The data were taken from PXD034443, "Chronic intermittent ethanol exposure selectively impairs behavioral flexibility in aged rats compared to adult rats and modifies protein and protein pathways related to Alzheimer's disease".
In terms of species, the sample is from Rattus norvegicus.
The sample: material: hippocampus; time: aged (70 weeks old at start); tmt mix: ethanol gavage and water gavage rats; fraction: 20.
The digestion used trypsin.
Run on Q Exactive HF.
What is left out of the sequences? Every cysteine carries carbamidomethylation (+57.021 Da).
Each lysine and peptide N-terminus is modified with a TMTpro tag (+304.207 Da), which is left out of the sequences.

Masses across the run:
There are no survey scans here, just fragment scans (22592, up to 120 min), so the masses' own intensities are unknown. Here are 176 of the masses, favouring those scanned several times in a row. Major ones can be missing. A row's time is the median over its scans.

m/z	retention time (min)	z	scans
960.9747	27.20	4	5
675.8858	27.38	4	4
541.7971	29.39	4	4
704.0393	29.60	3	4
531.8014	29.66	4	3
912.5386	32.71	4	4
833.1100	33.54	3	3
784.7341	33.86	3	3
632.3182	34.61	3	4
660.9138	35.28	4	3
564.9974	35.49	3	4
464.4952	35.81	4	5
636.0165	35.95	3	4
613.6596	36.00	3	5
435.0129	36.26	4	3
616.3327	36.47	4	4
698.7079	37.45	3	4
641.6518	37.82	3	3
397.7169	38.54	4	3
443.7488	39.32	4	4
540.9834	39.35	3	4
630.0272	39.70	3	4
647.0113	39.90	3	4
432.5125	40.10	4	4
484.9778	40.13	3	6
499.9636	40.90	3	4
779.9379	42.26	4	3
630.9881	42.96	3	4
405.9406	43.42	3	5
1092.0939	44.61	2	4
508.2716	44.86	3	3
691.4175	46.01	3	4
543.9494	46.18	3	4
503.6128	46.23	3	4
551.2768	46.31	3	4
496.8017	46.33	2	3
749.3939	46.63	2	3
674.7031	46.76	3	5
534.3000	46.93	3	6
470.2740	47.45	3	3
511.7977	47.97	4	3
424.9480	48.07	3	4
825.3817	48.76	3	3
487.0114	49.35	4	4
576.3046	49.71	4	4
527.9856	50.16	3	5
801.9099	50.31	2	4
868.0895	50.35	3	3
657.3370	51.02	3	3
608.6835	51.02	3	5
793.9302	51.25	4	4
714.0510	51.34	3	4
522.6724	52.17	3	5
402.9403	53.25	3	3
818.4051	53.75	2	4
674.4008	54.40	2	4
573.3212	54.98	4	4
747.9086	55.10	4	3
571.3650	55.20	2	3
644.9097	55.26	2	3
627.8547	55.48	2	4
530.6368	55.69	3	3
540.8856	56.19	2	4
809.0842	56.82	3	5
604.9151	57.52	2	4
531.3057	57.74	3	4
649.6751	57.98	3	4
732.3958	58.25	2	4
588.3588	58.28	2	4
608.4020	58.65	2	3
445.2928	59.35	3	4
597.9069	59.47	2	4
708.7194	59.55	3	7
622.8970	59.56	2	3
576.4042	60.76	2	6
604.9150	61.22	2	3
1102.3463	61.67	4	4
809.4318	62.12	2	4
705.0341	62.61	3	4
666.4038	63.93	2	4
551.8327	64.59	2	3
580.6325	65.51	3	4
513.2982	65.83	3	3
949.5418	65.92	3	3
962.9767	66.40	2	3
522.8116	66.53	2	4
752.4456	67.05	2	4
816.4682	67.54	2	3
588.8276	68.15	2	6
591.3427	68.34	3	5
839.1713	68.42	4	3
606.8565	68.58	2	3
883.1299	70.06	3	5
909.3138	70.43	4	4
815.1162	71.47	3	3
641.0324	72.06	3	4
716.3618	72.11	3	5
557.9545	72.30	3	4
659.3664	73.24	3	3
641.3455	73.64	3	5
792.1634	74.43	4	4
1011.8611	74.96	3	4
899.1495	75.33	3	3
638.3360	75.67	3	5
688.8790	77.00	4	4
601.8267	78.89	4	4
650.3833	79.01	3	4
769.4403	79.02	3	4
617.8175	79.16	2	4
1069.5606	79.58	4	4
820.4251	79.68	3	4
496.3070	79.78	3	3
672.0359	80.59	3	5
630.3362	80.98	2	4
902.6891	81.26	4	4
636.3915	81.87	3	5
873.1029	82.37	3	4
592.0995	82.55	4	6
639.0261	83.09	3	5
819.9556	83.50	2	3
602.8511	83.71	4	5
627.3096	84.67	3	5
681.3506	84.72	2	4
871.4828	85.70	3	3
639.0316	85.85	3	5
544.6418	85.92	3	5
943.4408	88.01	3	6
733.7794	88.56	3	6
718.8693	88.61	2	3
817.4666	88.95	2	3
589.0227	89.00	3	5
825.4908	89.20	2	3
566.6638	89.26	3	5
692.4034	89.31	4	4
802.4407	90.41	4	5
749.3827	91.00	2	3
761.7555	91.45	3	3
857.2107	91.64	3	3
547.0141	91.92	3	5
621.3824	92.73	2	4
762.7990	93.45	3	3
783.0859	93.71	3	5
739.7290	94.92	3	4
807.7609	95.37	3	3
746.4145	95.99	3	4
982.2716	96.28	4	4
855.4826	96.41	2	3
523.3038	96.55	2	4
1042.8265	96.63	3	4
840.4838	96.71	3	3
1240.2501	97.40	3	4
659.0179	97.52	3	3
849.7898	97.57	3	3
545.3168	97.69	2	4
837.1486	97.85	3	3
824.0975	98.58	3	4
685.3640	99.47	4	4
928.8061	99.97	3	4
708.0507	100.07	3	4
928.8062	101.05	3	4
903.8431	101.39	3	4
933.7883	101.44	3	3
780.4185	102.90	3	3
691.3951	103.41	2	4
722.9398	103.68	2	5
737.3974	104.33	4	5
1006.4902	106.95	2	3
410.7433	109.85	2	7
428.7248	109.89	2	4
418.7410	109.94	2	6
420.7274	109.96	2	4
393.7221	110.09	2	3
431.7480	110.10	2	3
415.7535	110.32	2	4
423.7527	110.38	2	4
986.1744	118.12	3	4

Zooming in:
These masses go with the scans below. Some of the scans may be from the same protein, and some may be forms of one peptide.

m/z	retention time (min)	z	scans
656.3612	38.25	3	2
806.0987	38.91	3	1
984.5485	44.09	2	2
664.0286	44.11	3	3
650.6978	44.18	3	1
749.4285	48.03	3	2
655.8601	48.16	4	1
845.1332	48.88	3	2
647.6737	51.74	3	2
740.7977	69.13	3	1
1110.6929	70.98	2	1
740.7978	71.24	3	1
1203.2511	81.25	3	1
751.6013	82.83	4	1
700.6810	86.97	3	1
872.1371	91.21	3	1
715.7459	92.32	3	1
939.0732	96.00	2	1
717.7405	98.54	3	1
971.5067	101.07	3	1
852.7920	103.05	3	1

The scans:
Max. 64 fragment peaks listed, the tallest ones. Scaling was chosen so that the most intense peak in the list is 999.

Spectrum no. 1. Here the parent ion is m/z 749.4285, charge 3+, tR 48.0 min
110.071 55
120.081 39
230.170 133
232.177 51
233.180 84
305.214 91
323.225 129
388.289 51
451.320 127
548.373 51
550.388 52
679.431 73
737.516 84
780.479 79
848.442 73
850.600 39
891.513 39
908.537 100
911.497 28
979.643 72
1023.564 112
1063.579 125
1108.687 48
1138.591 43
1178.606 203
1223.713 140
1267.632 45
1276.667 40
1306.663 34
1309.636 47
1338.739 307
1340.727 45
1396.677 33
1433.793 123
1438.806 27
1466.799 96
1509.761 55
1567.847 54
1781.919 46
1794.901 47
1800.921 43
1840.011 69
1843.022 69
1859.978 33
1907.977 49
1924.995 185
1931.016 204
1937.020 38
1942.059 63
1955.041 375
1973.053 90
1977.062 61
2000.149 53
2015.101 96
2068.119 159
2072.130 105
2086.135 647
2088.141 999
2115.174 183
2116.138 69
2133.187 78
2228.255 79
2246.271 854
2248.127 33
Assigned peaks:
679.431: y3 +KDI
780.479: y4 +T
908.537: y5 +Q
1023.564: y6 +D
1138.591: y7 +D
1267.632: y8 +E
1396.677: y9 +E
1509.761: y10 +L
737.516: b1 +K
850.600: b2 +L
979.643: b3 +E
1108.687: b4 +E
1223.713: b5 +D
1338.739: b6 +D
1466.799: b7 +Q
1567.847: b8 +T
2000.149: b9 +K
2115.174: b10 +D
891.513: y5-NH3
1438.806: a7
2246.271: prec
305.214: intact tag
Candidates, best first: {"KLEEDDQTKDI": "99%"}
Source protein: YEATS domain-containing protein 4 (Yeats4, A6IGR9)

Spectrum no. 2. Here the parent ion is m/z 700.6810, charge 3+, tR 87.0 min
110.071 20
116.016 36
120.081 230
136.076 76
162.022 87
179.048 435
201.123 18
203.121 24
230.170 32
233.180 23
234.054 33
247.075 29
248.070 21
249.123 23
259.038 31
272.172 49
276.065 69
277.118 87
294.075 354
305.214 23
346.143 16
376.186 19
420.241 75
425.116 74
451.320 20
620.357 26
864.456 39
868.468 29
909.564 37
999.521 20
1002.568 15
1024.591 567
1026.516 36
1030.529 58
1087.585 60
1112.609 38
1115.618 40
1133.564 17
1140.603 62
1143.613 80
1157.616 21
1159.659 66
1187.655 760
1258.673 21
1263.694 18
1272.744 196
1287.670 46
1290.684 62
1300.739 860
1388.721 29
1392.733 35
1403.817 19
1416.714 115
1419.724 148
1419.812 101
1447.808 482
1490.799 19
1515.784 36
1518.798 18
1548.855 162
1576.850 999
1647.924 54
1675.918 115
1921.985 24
Assigned peaks:
179.048: y1 +C
294.075: y2 +D
425.116: y3 +M
420.241: b1 +D
909.564: b3 +GK
1024.591: b4 +D
1187.655: b5 +Y
1300.739: b6 +I
1447.808: b7 +F
1576.850: b8 +E
1675.918: b9 +V
1921.985: b11 +MD
276.065: y2-H2O
1159.659: a5
1272.744: a6
1419.812: a7
1548.855: a8
1647.924: a9
247.075: MD internal
249.123: FE-CO internal
277.118: FE internal
346.143: VMD internal
376.186: FEV internal
120.081: imm F
136.076: imm Y
305.214: intact tag
Candidates, best first: {"DGKDYIFEVMDC": "99%"}
Source protein: Synapsin-2 (Syn2, Q63537)

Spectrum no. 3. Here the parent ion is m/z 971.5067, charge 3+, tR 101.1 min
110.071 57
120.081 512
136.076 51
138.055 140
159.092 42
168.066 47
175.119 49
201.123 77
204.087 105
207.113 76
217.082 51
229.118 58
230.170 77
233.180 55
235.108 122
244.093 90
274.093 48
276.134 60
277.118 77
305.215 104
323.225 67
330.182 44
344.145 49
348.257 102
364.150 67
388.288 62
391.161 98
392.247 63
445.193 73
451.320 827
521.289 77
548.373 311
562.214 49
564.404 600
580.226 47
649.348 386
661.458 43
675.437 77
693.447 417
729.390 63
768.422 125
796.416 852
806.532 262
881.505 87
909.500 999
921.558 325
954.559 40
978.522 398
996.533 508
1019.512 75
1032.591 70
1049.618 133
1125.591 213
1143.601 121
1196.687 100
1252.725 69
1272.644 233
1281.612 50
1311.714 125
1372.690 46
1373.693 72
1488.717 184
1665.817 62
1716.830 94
Assigned peaks:
451.320: y1 +K
564.404: y2 +L
693.447: y3 +E
806.532: y4 +L
921.558: y5 +D
1049.618: y6 +Q
1196.687: y7 +F
1311.714: y8 +D
392.247: b1 +S
521.289: b2 +E
649.348: b3 +Q
796.416: b4 +F
909.500: b5 +I
996.533: b6 +S
1143.601: b7 +F
1272.644: b8 +E
1373.693: b9 +T
1488.717: b10 +D
1716.830: b12 +LD
675.437: y3-H2O
1032.591: y6-NH3
978.522: b6-H2O
1125.591: b7-H2O
768.422: a4
881.505: a5
201.123: IS internal
207.113: SF-CO internal
217.082: TD internal
229.118: DL internal
235.108: SF internal
244.093: QD internal
276.134: QF internal
277.118: FE internal
344.145: DLD internal
364.150: SFE internal
391.161: DFQ internal
445.193: TDLD internal
120.081: imm F
305.215: intact tag
Candidates, best first: {"SEQFISFETDLDFQDLELK": "99%"}
Source protein: BMP/retinoic acid-inducible neural-specific protein 1 (Brinp1, Q925T8)

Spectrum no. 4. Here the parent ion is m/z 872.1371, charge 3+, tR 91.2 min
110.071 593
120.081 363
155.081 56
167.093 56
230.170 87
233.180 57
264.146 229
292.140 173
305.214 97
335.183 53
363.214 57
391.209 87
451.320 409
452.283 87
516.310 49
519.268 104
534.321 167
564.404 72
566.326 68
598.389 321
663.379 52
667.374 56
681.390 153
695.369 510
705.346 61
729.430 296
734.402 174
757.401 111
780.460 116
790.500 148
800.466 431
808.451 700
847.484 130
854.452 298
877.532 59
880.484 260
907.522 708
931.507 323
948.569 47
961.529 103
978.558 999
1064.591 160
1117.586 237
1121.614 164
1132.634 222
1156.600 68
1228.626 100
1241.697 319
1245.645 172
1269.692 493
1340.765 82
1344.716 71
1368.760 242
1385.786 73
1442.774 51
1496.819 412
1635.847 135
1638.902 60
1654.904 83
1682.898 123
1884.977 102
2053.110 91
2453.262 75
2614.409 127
Assigned peaks:
451.320: y1 +K
598.389: y2 +F
729.430: y3 +M
800.466: y4 +A
931.507: y5 +M
1117.586: y6 +W
1245.645: y7 +Q
1344.716: y8 +V
1635.847: y11 +PGH
452.283: b1 +F
566.326: b2 +N
695.369: b3 +E
808.451: b4 +I
907.522: b5 +V
978.558: b6 +A
1132.634: b8 +PG
1269.692: b9 +H
1368.760: b10 +V
1496.819: b11 +Q
1682.898: b12 +W
1884.977: b14 +MA
1228.626: y7-NH3
961.529: b6-NH3
667.374: a3
780.460: a4
1241.697: a9
1340.765: a10
1654.904: a12
155.081: PG internal
292.140: PGH internal
391.209: PGHV internal
519.268: PGHVQ internal
705.346: PGHVQW internal
110.071: imm H
120.081: imm F
305.214: intact tag
Candidates, best first: {"FNEIVAPGHVQWMAMFK via the M+1 peak": "99%"}
Source protein: Serine/threonine-protein kinase MRCK beta (Cdc42bpb, Q7TT49)

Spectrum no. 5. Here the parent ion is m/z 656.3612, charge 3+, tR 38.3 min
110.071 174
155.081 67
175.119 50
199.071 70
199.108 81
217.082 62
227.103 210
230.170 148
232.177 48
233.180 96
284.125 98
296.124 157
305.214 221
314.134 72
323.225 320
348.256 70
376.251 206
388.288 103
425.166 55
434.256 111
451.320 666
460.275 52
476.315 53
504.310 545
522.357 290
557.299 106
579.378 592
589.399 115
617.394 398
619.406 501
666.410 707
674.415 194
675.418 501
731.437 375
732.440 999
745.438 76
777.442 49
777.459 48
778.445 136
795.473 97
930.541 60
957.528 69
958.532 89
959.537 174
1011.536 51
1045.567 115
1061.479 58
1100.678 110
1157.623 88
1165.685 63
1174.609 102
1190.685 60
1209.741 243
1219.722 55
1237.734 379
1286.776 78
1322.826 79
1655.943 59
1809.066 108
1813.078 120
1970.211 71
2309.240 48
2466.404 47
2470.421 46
Assigned peaks:
451.320: y1 +K
522.357: y2 +A
579.378: y3 +G
666.410: y4 +S
376.251: b1 +A
504.310: b2 +Q
617.394: b3 +I
674.415: b4 +G
731.437: b5 +G
957.528: b7 +PE
777.442: y5-NH3
348.256: a1
476.315: a2
589.399: a3
284.125: GPE internal
296.124: PES-H2O internal
314.134: PES internal
305.214: intact tag
Candidates, best first: {"AQIGGPESEQSGAK": "99%"}
Source protein: Heat shock protein beta-1 (Hspb1, P42930)

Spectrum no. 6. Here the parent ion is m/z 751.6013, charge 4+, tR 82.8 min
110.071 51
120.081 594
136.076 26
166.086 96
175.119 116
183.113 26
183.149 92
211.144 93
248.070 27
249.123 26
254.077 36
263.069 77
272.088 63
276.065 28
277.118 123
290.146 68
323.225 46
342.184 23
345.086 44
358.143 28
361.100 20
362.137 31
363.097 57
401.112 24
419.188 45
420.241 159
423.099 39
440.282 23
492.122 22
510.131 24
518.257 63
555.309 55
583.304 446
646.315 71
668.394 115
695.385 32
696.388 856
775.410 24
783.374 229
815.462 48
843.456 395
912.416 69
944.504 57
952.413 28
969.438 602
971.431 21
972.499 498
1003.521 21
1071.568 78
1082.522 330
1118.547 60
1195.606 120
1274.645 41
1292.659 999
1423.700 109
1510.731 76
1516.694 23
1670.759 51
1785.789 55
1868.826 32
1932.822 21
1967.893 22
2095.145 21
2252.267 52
Assigned peaks:
175.119: y1 +R
290.146: y2 +D
419.188: y3 +E
518.257: y4 +V
646.315: y5 +Q
783.374: y6 +H
912.416: y7 +E
969.438: y8 +G
1082.522: y9 +I
1195.606: y10 +L
1292.659: y11 +P
1423.700: y12 +M
1510.731: y13 +S
1670.759: y14 +C
1785.789: y15 +D
1932.822: y16 +M(+15.99)
420.241: b1 +D
583.304: b2 +Y
696.388: b3 +I
843.456: b4 +F
972.499: b5 +E
1071.568: b6 +V
952.413: y8-NH3
1274.645: y11-H2O
1868.826: y16-CH4SO
1967.893: y17-CH4SO
1516.694: b10-CH4SO
555.309: a2
668.394: a3
815.462: a4
944.504: a5
183.149: PL-CO internal
211.144: PL internal
248.070: CS internal
249.123: FE-CO internal
263.069: M(+15.99)D internal
276.065: DC internal
277.118: FE internal
342.184: MPL internal
345.086: DCS-H2O internal
362.137: VM(+15.99)D internal
363.097: DCS internal
423.099: M(+15.99)DC internal
510.131: M(+15.99)DCS internal
110.071: imm H
120.081: imm F
136.076: imm Y
Candidates, best first: {"DYIFEVM(+15.99)DCSMPLIGEHQVEDR": "99%"}
Source protein: Synapsin-2 (Syn2, Q63537)

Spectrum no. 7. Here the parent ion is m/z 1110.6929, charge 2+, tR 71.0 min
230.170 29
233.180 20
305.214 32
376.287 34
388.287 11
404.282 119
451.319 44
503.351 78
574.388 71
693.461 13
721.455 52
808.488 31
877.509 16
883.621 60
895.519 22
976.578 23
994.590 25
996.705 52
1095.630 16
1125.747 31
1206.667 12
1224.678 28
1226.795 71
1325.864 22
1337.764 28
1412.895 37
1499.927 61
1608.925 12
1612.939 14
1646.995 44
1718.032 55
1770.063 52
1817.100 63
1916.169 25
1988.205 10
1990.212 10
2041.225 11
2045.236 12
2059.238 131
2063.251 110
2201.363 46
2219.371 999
Assigned peaks:
451.319: y1 +K
883.621: y2 +K
996.705: y3 +L
1125.747: y4 +E
1226.795: y5 +T
1325.864: y6 +V
1412.895: y7 +S
1499.927: y8 +S
1646.995: y9 +F
1718.032: y10 +A
1817.100: y11 +V
404.282: b1 +V
503.351: b2 +V
574.388: b3 +A
721.455: b4 +F
808.488: b5 +S
895.519: b6 +S
994.590: b7 +V
1095.630: b8 +T
1224.678: b9 +E
1337.764: b10 +L
1770.063: b11 +K
877.509: b6-H2O
976.578: b7-H2O
1206.667: b9-H2O
376.287: a1
693.461: a4
305.214: intact tag
Candidates, best first: {"VVAFSSVTELKK": "99%"}
Source protein: ATP-dependent 6-phosphofructokinase, liver type (Pfkl, P30835)

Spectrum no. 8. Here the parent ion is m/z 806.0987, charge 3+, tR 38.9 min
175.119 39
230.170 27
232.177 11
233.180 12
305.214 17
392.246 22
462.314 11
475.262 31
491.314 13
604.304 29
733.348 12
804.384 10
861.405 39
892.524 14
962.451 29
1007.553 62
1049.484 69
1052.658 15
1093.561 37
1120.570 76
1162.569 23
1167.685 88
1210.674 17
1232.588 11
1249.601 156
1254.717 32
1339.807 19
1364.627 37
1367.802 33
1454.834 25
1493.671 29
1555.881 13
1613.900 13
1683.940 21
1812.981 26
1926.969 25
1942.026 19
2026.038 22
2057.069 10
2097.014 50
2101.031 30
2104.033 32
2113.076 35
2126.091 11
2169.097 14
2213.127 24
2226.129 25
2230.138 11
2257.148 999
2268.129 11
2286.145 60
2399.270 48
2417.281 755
Assigned peaks:
175.119: y1 +R
475.262: y4 +NSV
604.304: y5 +E
733.348: y6 +E
804.384: y7 +A
861.405: y8 +G
962.451: y9 +T
1049.484: y10 +S
1162.569: y11 +L
1249.601: y12 +S
1364.627: y13 +D
1493.671: y14 +E
392.246: b1 +S
491.314: b2 +V
462.314: b3^2 +K
1052.658: b4 +E
1167.685: b5 +D
1254.717: b6 +S
1367.802: b7 +L
1454.834: b8 +S
1555.881: b9 +T
1683.940: b11 +GA
1812.981: b12 +E
1942.026: b13 +E
2126.091: b15-NH3
1339.807: a7
305.214: intact tag
Candidates, best first: {"SVKEDSLSTGAEENSVR": "99%"}
Source protein: a variant or close relative of Isoform 3 of Breast carcinoma-amplified sequence 1 homolog (Bcas1, Q3ZB98-3)

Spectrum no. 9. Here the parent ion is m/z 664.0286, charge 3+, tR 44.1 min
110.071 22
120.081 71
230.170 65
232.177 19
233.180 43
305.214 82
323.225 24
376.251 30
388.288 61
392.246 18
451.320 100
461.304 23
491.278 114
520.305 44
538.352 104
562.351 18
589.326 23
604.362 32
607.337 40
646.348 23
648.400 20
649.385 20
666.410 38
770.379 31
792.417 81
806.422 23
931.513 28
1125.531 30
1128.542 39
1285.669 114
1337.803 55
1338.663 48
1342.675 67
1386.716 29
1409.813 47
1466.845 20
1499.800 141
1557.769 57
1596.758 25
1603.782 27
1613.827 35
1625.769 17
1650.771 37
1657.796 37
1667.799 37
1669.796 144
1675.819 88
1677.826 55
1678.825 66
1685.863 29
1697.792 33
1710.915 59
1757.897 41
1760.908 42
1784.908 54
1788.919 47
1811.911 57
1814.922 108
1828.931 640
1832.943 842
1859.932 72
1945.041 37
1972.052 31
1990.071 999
Assigned peaks:
451.320: y1 +K
1285.669: y9
1386.716: y10 +T
1499.800: y11 +L
376.251: b1 +A
491.278: b2 +D
604.362: b3 +L
1990.071: prec
305.214: intact tag
Candidates, best first: {"ADLTPQETQGTAK with a sodium ion in place of a proton (+21.982 Da) (unlocalised)": "30%"}
Source protein: Isoform 3 of Breast carcinoma-amplified sequence 1 homolog (Bcas1, Q3ZB98-3) (or a close relative), if the peptide is right

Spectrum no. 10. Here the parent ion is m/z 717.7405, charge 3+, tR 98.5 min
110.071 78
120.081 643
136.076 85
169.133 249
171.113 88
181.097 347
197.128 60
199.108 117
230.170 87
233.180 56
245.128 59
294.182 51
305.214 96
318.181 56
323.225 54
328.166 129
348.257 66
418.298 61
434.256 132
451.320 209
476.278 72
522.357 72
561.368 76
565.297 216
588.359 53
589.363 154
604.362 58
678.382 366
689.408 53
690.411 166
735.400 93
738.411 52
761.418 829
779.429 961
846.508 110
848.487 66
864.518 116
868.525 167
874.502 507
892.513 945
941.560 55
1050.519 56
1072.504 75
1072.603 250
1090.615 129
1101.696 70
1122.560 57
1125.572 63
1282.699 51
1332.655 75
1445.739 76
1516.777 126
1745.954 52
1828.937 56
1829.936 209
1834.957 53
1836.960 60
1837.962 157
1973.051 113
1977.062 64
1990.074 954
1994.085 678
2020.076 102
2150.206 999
Assigned peaks:
451.320: y1 +K
522.357: y2 +A
1745.954: y13
1072.504: b7
1332.655: b9 +LF
1445.739: b10 +L
1516.777: b11 +A
120.081: imm F
305.214: intact tag
Candidates, best first: {"TAMNVNDLFLAIAK with a sodium ion in place of a proton (+21.982 Da) (unlocalised)": "35%"}
Source protein: small monomeric GTPase (Rab5b, F7F3T1), if the peptide is right

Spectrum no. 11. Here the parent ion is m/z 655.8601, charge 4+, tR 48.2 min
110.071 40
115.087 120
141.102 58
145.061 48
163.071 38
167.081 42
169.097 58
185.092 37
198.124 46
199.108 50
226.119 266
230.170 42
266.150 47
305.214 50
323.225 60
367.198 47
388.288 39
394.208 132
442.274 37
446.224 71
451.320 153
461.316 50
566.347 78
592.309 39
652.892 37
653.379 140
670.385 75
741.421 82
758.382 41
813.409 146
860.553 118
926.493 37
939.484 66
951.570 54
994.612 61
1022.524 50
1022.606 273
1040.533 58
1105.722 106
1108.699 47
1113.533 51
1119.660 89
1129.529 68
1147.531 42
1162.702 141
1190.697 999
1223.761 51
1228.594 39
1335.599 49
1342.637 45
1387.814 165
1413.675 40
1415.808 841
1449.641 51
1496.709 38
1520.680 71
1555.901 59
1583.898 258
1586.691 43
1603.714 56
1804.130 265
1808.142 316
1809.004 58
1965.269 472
Assigned peaks:
163.071: y2 +GS
446.224: y5 +PSV
461.316: b1 +R
951.570: b6
1022.606: b7 +A
1119.660: b8 +P
1190.697: b9 +A
1415.808: b11 +PQ
1583.898: b13 +PA
1809.004: b15 +PQ
145.061: y2-H2O
994.612: a7
1162.702: a9
1387.814: a11
1555.901: a13
266.150: PPA internal
367.198: PAPT internal
394.208: PPAQ internal
592.309: PQPAPT internal
305.214: intact tag
Candidates, best first: {"RPPPAQAPAPQPAPQPAPTPSVGS": "90%"}
Source protein: Synapsin-2 (Syn2, Q63537)

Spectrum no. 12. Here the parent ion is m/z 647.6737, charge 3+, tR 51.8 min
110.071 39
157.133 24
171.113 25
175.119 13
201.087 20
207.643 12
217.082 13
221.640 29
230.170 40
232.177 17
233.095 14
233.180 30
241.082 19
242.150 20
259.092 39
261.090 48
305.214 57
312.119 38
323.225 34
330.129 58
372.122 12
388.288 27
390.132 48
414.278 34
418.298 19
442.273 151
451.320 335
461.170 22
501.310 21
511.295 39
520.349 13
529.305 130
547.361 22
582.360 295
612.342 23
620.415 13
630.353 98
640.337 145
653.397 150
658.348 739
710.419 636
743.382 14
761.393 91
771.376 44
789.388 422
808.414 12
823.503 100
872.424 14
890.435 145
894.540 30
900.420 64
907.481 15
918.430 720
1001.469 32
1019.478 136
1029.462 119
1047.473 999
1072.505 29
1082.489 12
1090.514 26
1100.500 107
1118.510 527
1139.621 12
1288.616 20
Assigned peaks:
451.320: y1 +K
582.360: y2 +M
653.397: y3 +A
710.419: y4 +G
823.503: y5 +I
894.540: y6 +A
442.273: b1 +H
221.640: b1^2
529.305: b2 +S
658.348: b3 +E
789.388: b4 +M
918.430: b5 +E
1047.473: b6 +E
1118.510: b7 +A
1288.616: b9 +IG
511.295: b2-H2O
640.337: b3-H2O
771.376: b4-H2O
900.420: b5-H2O
1029.462: b6-H2O
1100.500: b7-H2O
414.278: a1
501.310: a2
630.353: a3
761.393: a4
890.435: a5
1019.478: a6
1090.514: a7
171.113: IG internal
201.087: EA internal
217.082: SE internal
233.095: EM-CO internal
241.082: EE-H2O internal
242.150: AIG internal
259.092: EE internal
261.090: EM internal
312.119: EEA-H2O internal
330.129: EEA internal
372.122: EME-H2O internal
390.132: EME internal
461.170: MEEA internal
110.071: imm H
305.214: intact tag
Candidates, best first: {"HSEMEEAIGAMK": "99%"}
Source protein: Serine/threonine-protein kinase MRCK beta (Cdc42bpb, Q7TT49)

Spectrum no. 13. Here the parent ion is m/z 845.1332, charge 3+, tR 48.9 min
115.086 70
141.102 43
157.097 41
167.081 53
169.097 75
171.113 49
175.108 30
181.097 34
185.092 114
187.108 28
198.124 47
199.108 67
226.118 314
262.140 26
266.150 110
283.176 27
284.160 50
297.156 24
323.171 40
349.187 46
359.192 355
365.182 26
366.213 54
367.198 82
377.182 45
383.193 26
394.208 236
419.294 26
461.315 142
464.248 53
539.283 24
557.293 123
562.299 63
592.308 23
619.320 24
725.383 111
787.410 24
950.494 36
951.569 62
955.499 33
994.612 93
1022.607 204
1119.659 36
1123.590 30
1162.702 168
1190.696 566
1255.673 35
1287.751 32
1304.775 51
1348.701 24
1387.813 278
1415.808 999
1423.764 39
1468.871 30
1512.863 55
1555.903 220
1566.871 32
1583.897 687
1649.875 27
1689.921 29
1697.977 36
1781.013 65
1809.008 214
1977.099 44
Compared with scan 11, this peptide measures about 87.03 Da lighter. Shared peaks include scan 11's b1, b6, b7, b8, b9, b11, b13 and b15. Shifted by that mass: scan 11's y5 to 359.192 (y4 here).
Assigned peaks:
175.108: y2 +VG
262.140: y3 +S
359.192: y4 +P
557.293: y6 +PT
725.383: y8 +PA
950.494: y10 +PQ
461.315: b1 +R
951.569: b6
1022.607: b7 +A
1119.659: b8 +P
1190.696: b9 +A
1287.751: b10 +P
1415.808: b11 +Q
1512.863: b12 +P
1583.897: b13 +A
1809.008: b15 +PQ
1977.099: b17 +PA
157.097: y2-H2O
539.283: y6-H2O
1566.871: b13-NH3
994.612: a7
1162.702: a9
1387.813: a11
1555.903: a13
1781.013: a15
141.102: PA-CO internal
167.081: PS-H2O internal
169.097: PA internal
171.113: PT-CO internal
181.097: PT-H2O internal
185.092: PS internal
187.108: SV internal
198.124: PQ-CO internal
199.108: PT internal
226.118: PQ internal
266.150: PPA internal
284.160: PSV internal
297.156: PAQ internal
323.171: PQP internal
367.198: PAPT internal
383.193: PTPS internal
394.208: PPAQ internal
464.248: PAPTP internal
562.299: PPPAQA internal
592.308: PQPAPT internal
619.320: PQPAPQ internal
Candidates, best first: {"RPPPAQAPAPQPAPQPAPTPSVG": "99%"}
Source protein: Synapsin-2 (Syn2, Q63537)

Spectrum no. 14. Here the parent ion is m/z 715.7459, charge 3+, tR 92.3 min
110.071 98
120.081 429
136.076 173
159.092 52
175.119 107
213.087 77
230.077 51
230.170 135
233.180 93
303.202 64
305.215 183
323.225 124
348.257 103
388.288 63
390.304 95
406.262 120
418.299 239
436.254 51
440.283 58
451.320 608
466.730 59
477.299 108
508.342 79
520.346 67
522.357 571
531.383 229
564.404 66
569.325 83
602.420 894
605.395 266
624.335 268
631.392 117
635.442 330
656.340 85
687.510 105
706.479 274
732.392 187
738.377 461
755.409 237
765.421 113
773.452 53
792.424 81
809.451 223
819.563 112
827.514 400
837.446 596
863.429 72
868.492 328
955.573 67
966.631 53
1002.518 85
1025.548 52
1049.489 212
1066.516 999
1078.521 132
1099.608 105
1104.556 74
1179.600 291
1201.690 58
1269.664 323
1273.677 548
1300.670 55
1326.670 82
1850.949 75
Assigned peaks:
451.320: y1 +K
522.357: y2 +A
635.442: y3 +I
706.479: y4 +A
819.563: y5 +L
966.631: y6 +F
406.262: b1 +T
477.299: b2 +A
624.335: b3 +M(+15.99)
738.377: b4 +N
837.446: b5 +V
1066.516: b7 +ND
1179.600: b8 +L
1326.670: b9 +F
773.452: b5-CH4SO
1002.518: b7-CH4SO
1049.489: b7-NH3
809.451: a5
230.077: ND internal
120.081: imm F
305.215: intact tag
Candidates, best first: {"TAM(+15.99)NVNDLFLAIAK": "99%"}
Source protein: small monomeric GTPase (Rab5b, F7F3T1)

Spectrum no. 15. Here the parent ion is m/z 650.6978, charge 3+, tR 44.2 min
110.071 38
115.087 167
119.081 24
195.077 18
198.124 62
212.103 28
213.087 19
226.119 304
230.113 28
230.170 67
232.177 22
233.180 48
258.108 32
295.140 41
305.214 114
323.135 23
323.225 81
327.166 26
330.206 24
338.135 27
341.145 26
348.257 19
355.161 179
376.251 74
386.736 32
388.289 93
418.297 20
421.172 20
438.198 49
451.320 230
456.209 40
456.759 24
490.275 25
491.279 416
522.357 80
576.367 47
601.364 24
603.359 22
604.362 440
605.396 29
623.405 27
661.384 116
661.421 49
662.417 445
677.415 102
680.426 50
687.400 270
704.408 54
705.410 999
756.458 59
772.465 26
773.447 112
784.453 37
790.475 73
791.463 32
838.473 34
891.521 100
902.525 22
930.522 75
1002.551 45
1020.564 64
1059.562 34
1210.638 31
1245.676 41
Assigned peaks: none made
Candidates, best first: no reliable match

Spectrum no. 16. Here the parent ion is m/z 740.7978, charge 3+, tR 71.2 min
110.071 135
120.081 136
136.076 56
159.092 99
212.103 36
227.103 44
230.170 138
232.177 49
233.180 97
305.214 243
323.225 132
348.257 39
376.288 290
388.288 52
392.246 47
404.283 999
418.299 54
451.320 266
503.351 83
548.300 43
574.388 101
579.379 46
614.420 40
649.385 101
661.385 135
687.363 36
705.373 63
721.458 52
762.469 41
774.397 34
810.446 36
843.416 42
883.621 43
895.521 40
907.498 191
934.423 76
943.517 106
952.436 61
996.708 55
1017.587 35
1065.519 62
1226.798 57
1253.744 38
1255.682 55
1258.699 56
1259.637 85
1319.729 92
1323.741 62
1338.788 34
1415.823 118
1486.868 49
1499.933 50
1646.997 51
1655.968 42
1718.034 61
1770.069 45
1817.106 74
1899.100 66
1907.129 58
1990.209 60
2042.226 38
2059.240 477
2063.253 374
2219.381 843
Same neutral mass as scan 7, in a different charge state and at about the same time. Shared peaks include scan 7's y1, y2, y3, y5, y8, y9, y10 and y11.
Assigned peaks:
451.320: y1 +K
883.621: y2 +K
996.708: y3 +L
1226.798: y5 +TE
1499.933: y8 +SSV
1646.997: y9 +F
1718.034: y10 +A
1817.106: y11 +V
404.283: b1 +V
503.351: b2 +V
574.388: b3 +A
721.458: b4 +F
895.521: b6 +SS
1770.069: b11
376.288: a1
120.081: imm F
305.214: intact tag
Candidates, best first: {"VVAFSSVTELKK": "99%"}
Source protein: ATP-dependent 6-phosphofructokinase, liver type (Pfkl, P30835)

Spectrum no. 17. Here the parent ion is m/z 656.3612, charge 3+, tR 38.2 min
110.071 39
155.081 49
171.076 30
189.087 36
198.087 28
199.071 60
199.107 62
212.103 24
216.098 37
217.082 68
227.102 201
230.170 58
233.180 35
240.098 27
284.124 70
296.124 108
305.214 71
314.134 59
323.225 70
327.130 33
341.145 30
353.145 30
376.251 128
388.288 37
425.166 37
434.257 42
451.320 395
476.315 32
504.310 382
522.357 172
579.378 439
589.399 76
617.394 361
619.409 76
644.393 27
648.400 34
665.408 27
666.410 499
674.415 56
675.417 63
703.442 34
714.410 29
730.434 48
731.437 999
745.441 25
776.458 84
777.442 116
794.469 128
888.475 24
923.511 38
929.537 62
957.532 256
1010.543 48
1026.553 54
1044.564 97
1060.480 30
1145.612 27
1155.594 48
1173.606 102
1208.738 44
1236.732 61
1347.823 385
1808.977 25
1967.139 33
The same precursor as scan 5 and at about the same time. Shared peaks include scan 5's b3, b4, b5, b7, y1, y2, y3 and y4.
Assigned peaks:
451.320: y1 +K
522.357: y2 +A
579.378: y3 +G
666.410: y4 +S
794.469: y5 +Q
923.511: y6 +E
1010.543: y7 +S
376.251: b1 +A
504.310: b2 +Q
617.394: b3 +I
674.415: b4 +G
731.437: b5 +G
957.532: b7 +PE
1044.564: b8 +S
1173.606: b9 +E
648.400: y4-H2O
776.458: y5-H2O
777.442: y5-NH3
714.410: b5-NH3
1026.553: b8-H2O
1155.594: b9-H2O
476.315: a2
589.399: a3
703.442: a5
929.537: a7
1145.612: a9
155.081: GP internal
189.087: ES-CO internal
198.087: QS-H2O internal
199.071: ES-H2O internal
199.107: PE-CO internal
212.103: GGP internal
216.098: QS internal
217.082: ES internal
227.102: PE internal
284.124: GPE internal
296.124: PES-H2O internal
314.134: PES internal
341.145: GGPE internal
305.214: intact tag
Candidates, best first: {"AQIGGPESEQSGAK": "99%"}
Source protein: Heat shock protein beta-1 (Hspb1, P42930)

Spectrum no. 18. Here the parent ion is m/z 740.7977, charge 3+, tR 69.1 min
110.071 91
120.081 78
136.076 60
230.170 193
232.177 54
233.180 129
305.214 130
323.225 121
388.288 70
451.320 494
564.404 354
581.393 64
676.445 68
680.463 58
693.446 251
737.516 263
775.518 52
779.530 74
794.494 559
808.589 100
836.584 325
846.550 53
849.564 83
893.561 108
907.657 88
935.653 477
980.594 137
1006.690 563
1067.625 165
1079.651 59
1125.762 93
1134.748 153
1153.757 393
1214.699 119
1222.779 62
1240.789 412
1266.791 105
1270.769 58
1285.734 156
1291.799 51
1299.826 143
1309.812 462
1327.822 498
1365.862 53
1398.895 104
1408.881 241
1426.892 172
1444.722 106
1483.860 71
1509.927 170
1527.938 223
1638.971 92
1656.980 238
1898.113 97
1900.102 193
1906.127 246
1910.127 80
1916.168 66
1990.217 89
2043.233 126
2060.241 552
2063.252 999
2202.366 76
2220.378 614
Assigned peaks:
451.320: y1 +K
564.404: y2 +L
693.446: y3 +E
794.494: y4 +T
893.561: y5 +V
980.594: y6 +S
1067.625: y7 +S
1214.699: y8 +F
1285.734: y9 +A
1483.860: y11 +VV
737.516: b1 +K
836.584: b2 +V
935.653: b3 +V
1006.690: b4 +A
1153.757: b5 +F
1240.789: b6 +S
1327.822: b7 +S
1426.892: b8 +V
1527.938: b9 +T
1656.980: b10 +E
1222.779: b6-H2O
1309.812: b7-H2O
1408.881: b8-H2O
1509.927: b9-H2O
1638.971: b10-H2O
808.589: a2
907.657: a3
1125.762: a5
1299.826: a7
1398.895: a8
2220.378: prec
120.081: imm F
305.214: intact tag
Candidates, best first: {"KVVAFSSVTELK": "99%"}
Source protein: ATP-dependent 6-phosphofructokinase, liver type (Pfkl, P30835)

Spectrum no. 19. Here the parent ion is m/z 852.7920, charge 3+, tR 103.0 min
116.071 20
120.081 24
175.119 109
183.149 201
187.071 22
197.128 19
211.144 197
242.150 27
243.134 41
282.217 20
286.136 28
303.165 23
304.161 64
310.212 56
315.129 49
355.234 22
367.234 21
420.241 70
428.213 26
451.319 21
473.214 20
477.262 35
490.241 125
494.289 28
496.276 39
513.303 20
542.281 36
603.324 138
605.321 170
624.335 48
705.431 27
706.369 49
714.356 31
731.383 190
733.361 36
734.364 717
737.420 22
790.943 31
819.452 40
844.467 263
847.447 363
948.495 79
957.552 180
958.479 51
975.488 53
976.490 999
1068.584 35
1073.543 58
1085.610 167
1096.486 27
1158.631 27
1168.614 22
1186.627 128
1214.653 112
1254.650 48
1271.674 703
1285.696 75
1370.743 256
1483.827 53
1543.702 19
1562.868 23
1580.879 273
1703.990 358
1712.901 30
Assigned peaks:
175.119: y1 +R
304.161: y2 +E
490.241: y3 +W
603.324: y4 +L
731.383: y5 +Q
844.467: y6 +L
957.552: y7 +L
1085.610: y8 +Q
1214.653: y9 +E
1271.674: y10 +G
1370.743: y11 +V
1483.827: y12 +L
1580.879: y13 +P
790.943: y13^2
420.241: b1 +D
477.262: b2 +G
605.321: b3 +Q
734.364: b4 +E
847.447: b5 +L
976.490: b6 +E
1073.543: b7 +P
1186.627: b8 +L
1285.696: b9 +V
1712.901: b13
473.214: y3-NH3
714.356: y5-NH3
1068.584: y8-NH3
1254.650: y10-NH3
1562.868: y13-H2O
958.479: b6-H2O
1168.614: b8-H2O
706.369: a4
819.452: a5
948.495: a6
1158.631: a8
183.149: PL-CO internal
187.071: GE internal
211.144: PL internal
242.150: QL internal
243.134: EL internal
310.212: PLV internal
315.129: GQE internal
355.234: QLL internal
367.234: PLVG internal
428.213: GQEL internal
496.276: PLVGE internal
624.335: PLVGEQ internal
Candidates, best first: {"DGQELEPLVGEQLLQLWER": "99%"}
Source protein: 3'-5' RNA helicase YTHDC2 (Ythdc2, A0A8I5ZKH1)

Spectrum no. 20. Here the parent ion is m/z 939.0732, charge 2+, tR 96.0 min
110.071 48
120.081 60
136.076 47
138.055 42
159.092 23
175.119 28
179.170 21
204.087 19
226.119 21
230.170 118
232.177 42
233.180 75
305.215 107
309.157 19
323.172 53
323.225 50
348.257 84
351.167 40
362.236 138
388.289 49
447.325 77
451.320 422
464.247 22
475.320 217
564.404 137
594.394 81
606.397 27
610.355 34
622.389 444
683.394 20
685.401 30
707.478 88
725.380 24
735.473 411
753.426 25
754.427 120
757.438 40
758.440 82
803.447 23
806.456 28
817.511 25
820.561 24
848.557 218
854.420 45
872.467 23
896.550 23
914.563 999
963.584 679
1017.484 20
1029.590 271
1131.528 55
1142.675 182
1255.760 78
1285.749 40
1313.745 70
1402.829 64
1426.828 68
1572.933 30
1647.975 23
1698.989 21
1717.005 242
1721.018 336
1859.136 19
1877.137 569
Assigned peaks:
451.320: y1 +K
564.404: y2 +I
817.511: y5 +N(-17.03)GV
914.563: y6 +P
1029.590: y7 +D
1142.675: y8 +I
1255.760: y9 +I
1402.829: y10 +F
362.236: b1 +G
475.320: b2 +L
622.389: b3 +F
735.473: b4 +I
848.557: b5 +I
963.584: b6 +D
1313.745: b10
1426.828: b11 +I
447.325: a2
594.394: a3
707.478: a4
820.561: a5
1285.749: a10
1877.137: prec
351.167: PN(-17.03)GV internal
120.081: imm F
305.215: intact tag
Candidates, best first: {"GLFIIDPN(-17.03)GVIK": "70%"}
Source protein: Thioredoxin-dependent peroxide reductase, mitochondrial (Prdx3, Q9Z0V6), if the peptide is right

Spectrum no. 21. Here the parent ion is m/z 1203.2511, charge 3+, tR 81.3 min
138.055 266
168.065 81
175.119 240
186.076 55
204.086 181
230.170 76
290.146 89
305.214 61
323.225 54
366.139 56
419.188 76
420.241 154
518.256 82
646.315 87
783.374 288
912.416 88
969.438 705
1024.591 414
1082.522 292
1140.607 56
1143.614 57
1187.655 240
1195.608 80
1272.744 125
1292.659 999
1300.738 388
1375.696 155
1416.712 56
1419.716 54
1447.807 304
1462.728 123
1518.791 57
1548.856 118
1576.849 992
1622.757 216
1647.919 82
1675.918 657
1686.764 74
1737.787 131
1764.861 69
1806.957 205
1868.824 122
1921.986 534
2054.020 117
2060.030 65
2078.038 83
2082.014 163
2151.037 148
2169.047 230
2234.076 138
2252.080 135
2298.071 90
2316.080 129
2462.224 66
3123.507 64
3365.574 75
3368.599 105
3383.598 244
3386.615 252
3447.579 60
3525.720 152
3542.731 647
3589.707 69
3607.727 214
Against scan 6, the neutral mass is about 604.36 Da heavier. Recurring here: that scan's y4, y5, y6, y7, y8, y9, y10 and y11. Moved by the same mass: that scan's b2 to 1187.655 (b5 here), b3 to 1300.738 (b6 here), b4 to 1447.807 (b7 here), b5 to 1576.849 (b8 here), b6 to 1675.918 (b9 here).
Assigned peaks:
175.119: y1 +R
290.146: y2 +D
419.188: y3 +E
518.256: y4 +V
646.315: y5 +Q
783.374: y6 +H
912.416: y7 +E
969.438: y8 +G
1082.522: y9 +I
1195.608: y10 +L
1292.659: y11 +P
1686.764: y14 +CSM(+15.99)
420.241: b1 +D
1024.591: b4 +GKD
1187.655: b5 +Y
1300.738: b6 +I
1447.807: b7 +F
1576.849: b8 +E
1675.918: b9 +V
1806.957: b10 +M
1921.986: b11 +D
2082.014: b12 +C
2169.047: b13 +S
2316.080: b14 +M(+15.99)
1375.696: y12-CH4SO
1462.728: y13-CH4SO
1622.757: y14-CH4SO
1737.787: y15-CH4SO
1868.824: y16-CH4SO
2151.037: b13-H2O
2252.080: b14-CH4SO
2298.071: b14-H2O
2462.224: b16-CH4SO
1272.744: a6
1548.856: a8
1647.919: a9
2054.020: a12
3607.727: prec
305.214: intact tag
Candidates, best first: {"DGKDYIFEVMDCSM(+15.99)PLIGEHQVEDR": "99%"}
Source protein: Synapsin-2 (Syn2, Q63537)

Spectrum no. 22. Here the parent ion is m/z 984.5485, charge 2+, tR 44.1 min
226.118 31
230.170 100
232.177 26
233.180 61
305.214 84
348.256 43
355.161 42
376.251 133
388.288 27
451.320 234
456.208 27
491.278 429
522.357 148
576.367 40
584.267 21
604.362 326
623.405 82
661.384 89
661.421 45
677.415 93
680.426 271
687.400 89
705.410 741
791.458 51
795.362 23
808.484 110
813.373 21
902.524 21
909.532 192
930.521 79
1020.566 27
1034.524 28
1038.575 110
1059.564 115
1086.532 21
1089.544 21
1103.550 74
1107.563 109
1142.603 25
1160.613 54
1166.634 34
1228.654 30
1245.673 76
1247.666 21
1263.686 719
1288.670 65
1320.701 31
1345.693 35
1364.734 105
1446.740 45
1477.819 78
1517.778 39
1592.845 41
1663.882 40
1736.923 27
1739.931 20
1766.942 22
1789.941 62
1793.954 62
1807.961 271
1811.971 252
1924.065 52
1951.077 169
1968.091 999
Assigned peaks:
451.320: y1 +K
522.357: y2 +A
623.405: y3 +T
680.426: y4 +G
808.484: y5 +Q
909.532: y6 +T
1038.575: y7 +E
1166.634: y8 +Q
1263.686: y9 +P
1364.734: y10 +T
1477.819: y11 +L
1592.845: y12 +D
376.251: b1 +A
491.278: b2 +D
604.362: b3 +L
705.410: b4 +T
930.521: b6 +PQ
1059.564: b7 +E
1160.613: b8 +T
1288.670: b9 +Q
1345.693: b10 +G
1446.740: b11 +T
1517.778: b12 +A
791.458: y5-NH3
1020.566: y7-H2O
1245.673: y9-H2O
687.400: b4-H2O
1142.603: b8-H2O
348.256: a1
576.367: a3
677.415: a4
902.524: a6
1968.091: prec
226.118: PQ internal
355.161: PQE internal
456.208: TPQE internal
584.267: PQETQ internal
305.214: intact tag
Candidates, best first: {"ADLTPQETQGTAK": "99%"}
Source protein: Isoform 3 of Breast carcinoma-amplified sequence 1 homolog (Bcas1, Q3ZB98-3) (or a close relative)

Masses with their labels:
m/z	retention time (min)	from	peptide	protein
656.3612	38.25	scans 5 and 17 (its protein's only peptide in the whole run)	AQIGGPESEQSGAK	Hspb1 (rests on one peptide)
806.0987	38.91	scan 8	SVKEDSLSTGAEENSVR	a variant or close relative of Bcas1
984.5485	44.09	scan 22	ADLTPQETQGTAK	Bcas1 (or a close relative)
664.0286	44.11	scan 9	ADLTPQETQGTAK with a sodium ion in place of a proton (+21.982 Da); the site is not settled (only a guess)	Bcas1 (or a close relative), if the peptide is right
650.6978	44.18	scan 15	unknown	-
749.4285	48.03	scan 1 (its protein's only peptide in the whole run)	KLEEDDQTKDI	Yeats4 (rests on one peptide)
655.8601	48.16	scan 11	RPPPAQAPAPQPAPQPAPTPSVGS	Syn2
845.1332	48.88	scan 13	RPPPAQAPAPQPAPQPAPTPSVG	Syn2
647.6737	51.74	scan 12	HSEMEEAIGAMK	Cdc42bpb
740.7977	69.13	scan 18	KVVAFSSVTELK	Pfkl
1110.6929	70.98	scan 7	VVAFSSVTELKK	Pfkl
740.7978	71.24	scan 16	VVAFSSVTELKK	Pfkl
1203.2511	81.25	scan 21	DGKDYIFEVMDCSM(+15.99)PLIGEHQVEDR	Syn2
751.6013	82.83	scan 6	DYIFEVM(+15.99)DCSMPLIGEHQVEDR	Syn2
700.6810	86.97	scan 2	DGKDYIFEVMDC	Syn2
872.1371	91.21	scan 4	FNEIVAPGHVQWMAMFK via the M+1 peak	Cdc42bpb
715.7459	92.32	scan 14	TAM(+15.99)NVNDLFLAIAK	Rab5b
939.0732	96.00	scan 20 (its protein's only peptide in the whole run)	GLFIIDPN(-17.03)GVIK (uncertain)	Prdx3, if the peptide is right (rests on one peptide)
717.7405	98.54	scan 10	TAMNVNDLFLAIAK and a sodium ion in place of a proton (+21.982 Da), position not fixed by the fragments (only a guess)	Rab5b, if the peptide is right
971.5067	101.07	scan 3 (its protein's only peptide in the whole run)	SEQFISFETDLDFQDLELK	Brinp1 (rests on one peptide)
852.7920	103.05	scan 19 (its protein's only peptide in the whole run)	DGQELEPLVGEQLLQLWER	Ythdc2 (rests on one peptide)

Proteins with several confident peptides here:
- Scans 2, 6, 11, 13 and 21: 5 peptides of Synapsin-2 (Syn2, Q63537). These scans cover residues 59-82 and 380-404 of its 586 residues.
- Scans 4 and 12: 2 peptides of Serine/threonine-protein kinase MRCK beta (Cdc42bpb, Q7TT49). These scans cover residues 748-759 and 1369-1385 of its 1713 residues.
- Scans 7, 16 and 18: 2 peptides of ATP-dependent 6-phosphofructokinase, liver type (Pfkl, P30835). These scans cover residues 715-727 of its 780 residues.
- Scans 8 and 22: 2 peptides of Isoform 3 of Breast carcinoma-amplified sequence 1 homolog (Bcas1, Q3ZB98-3) or of its close relatives. Scan 9 may belong here too.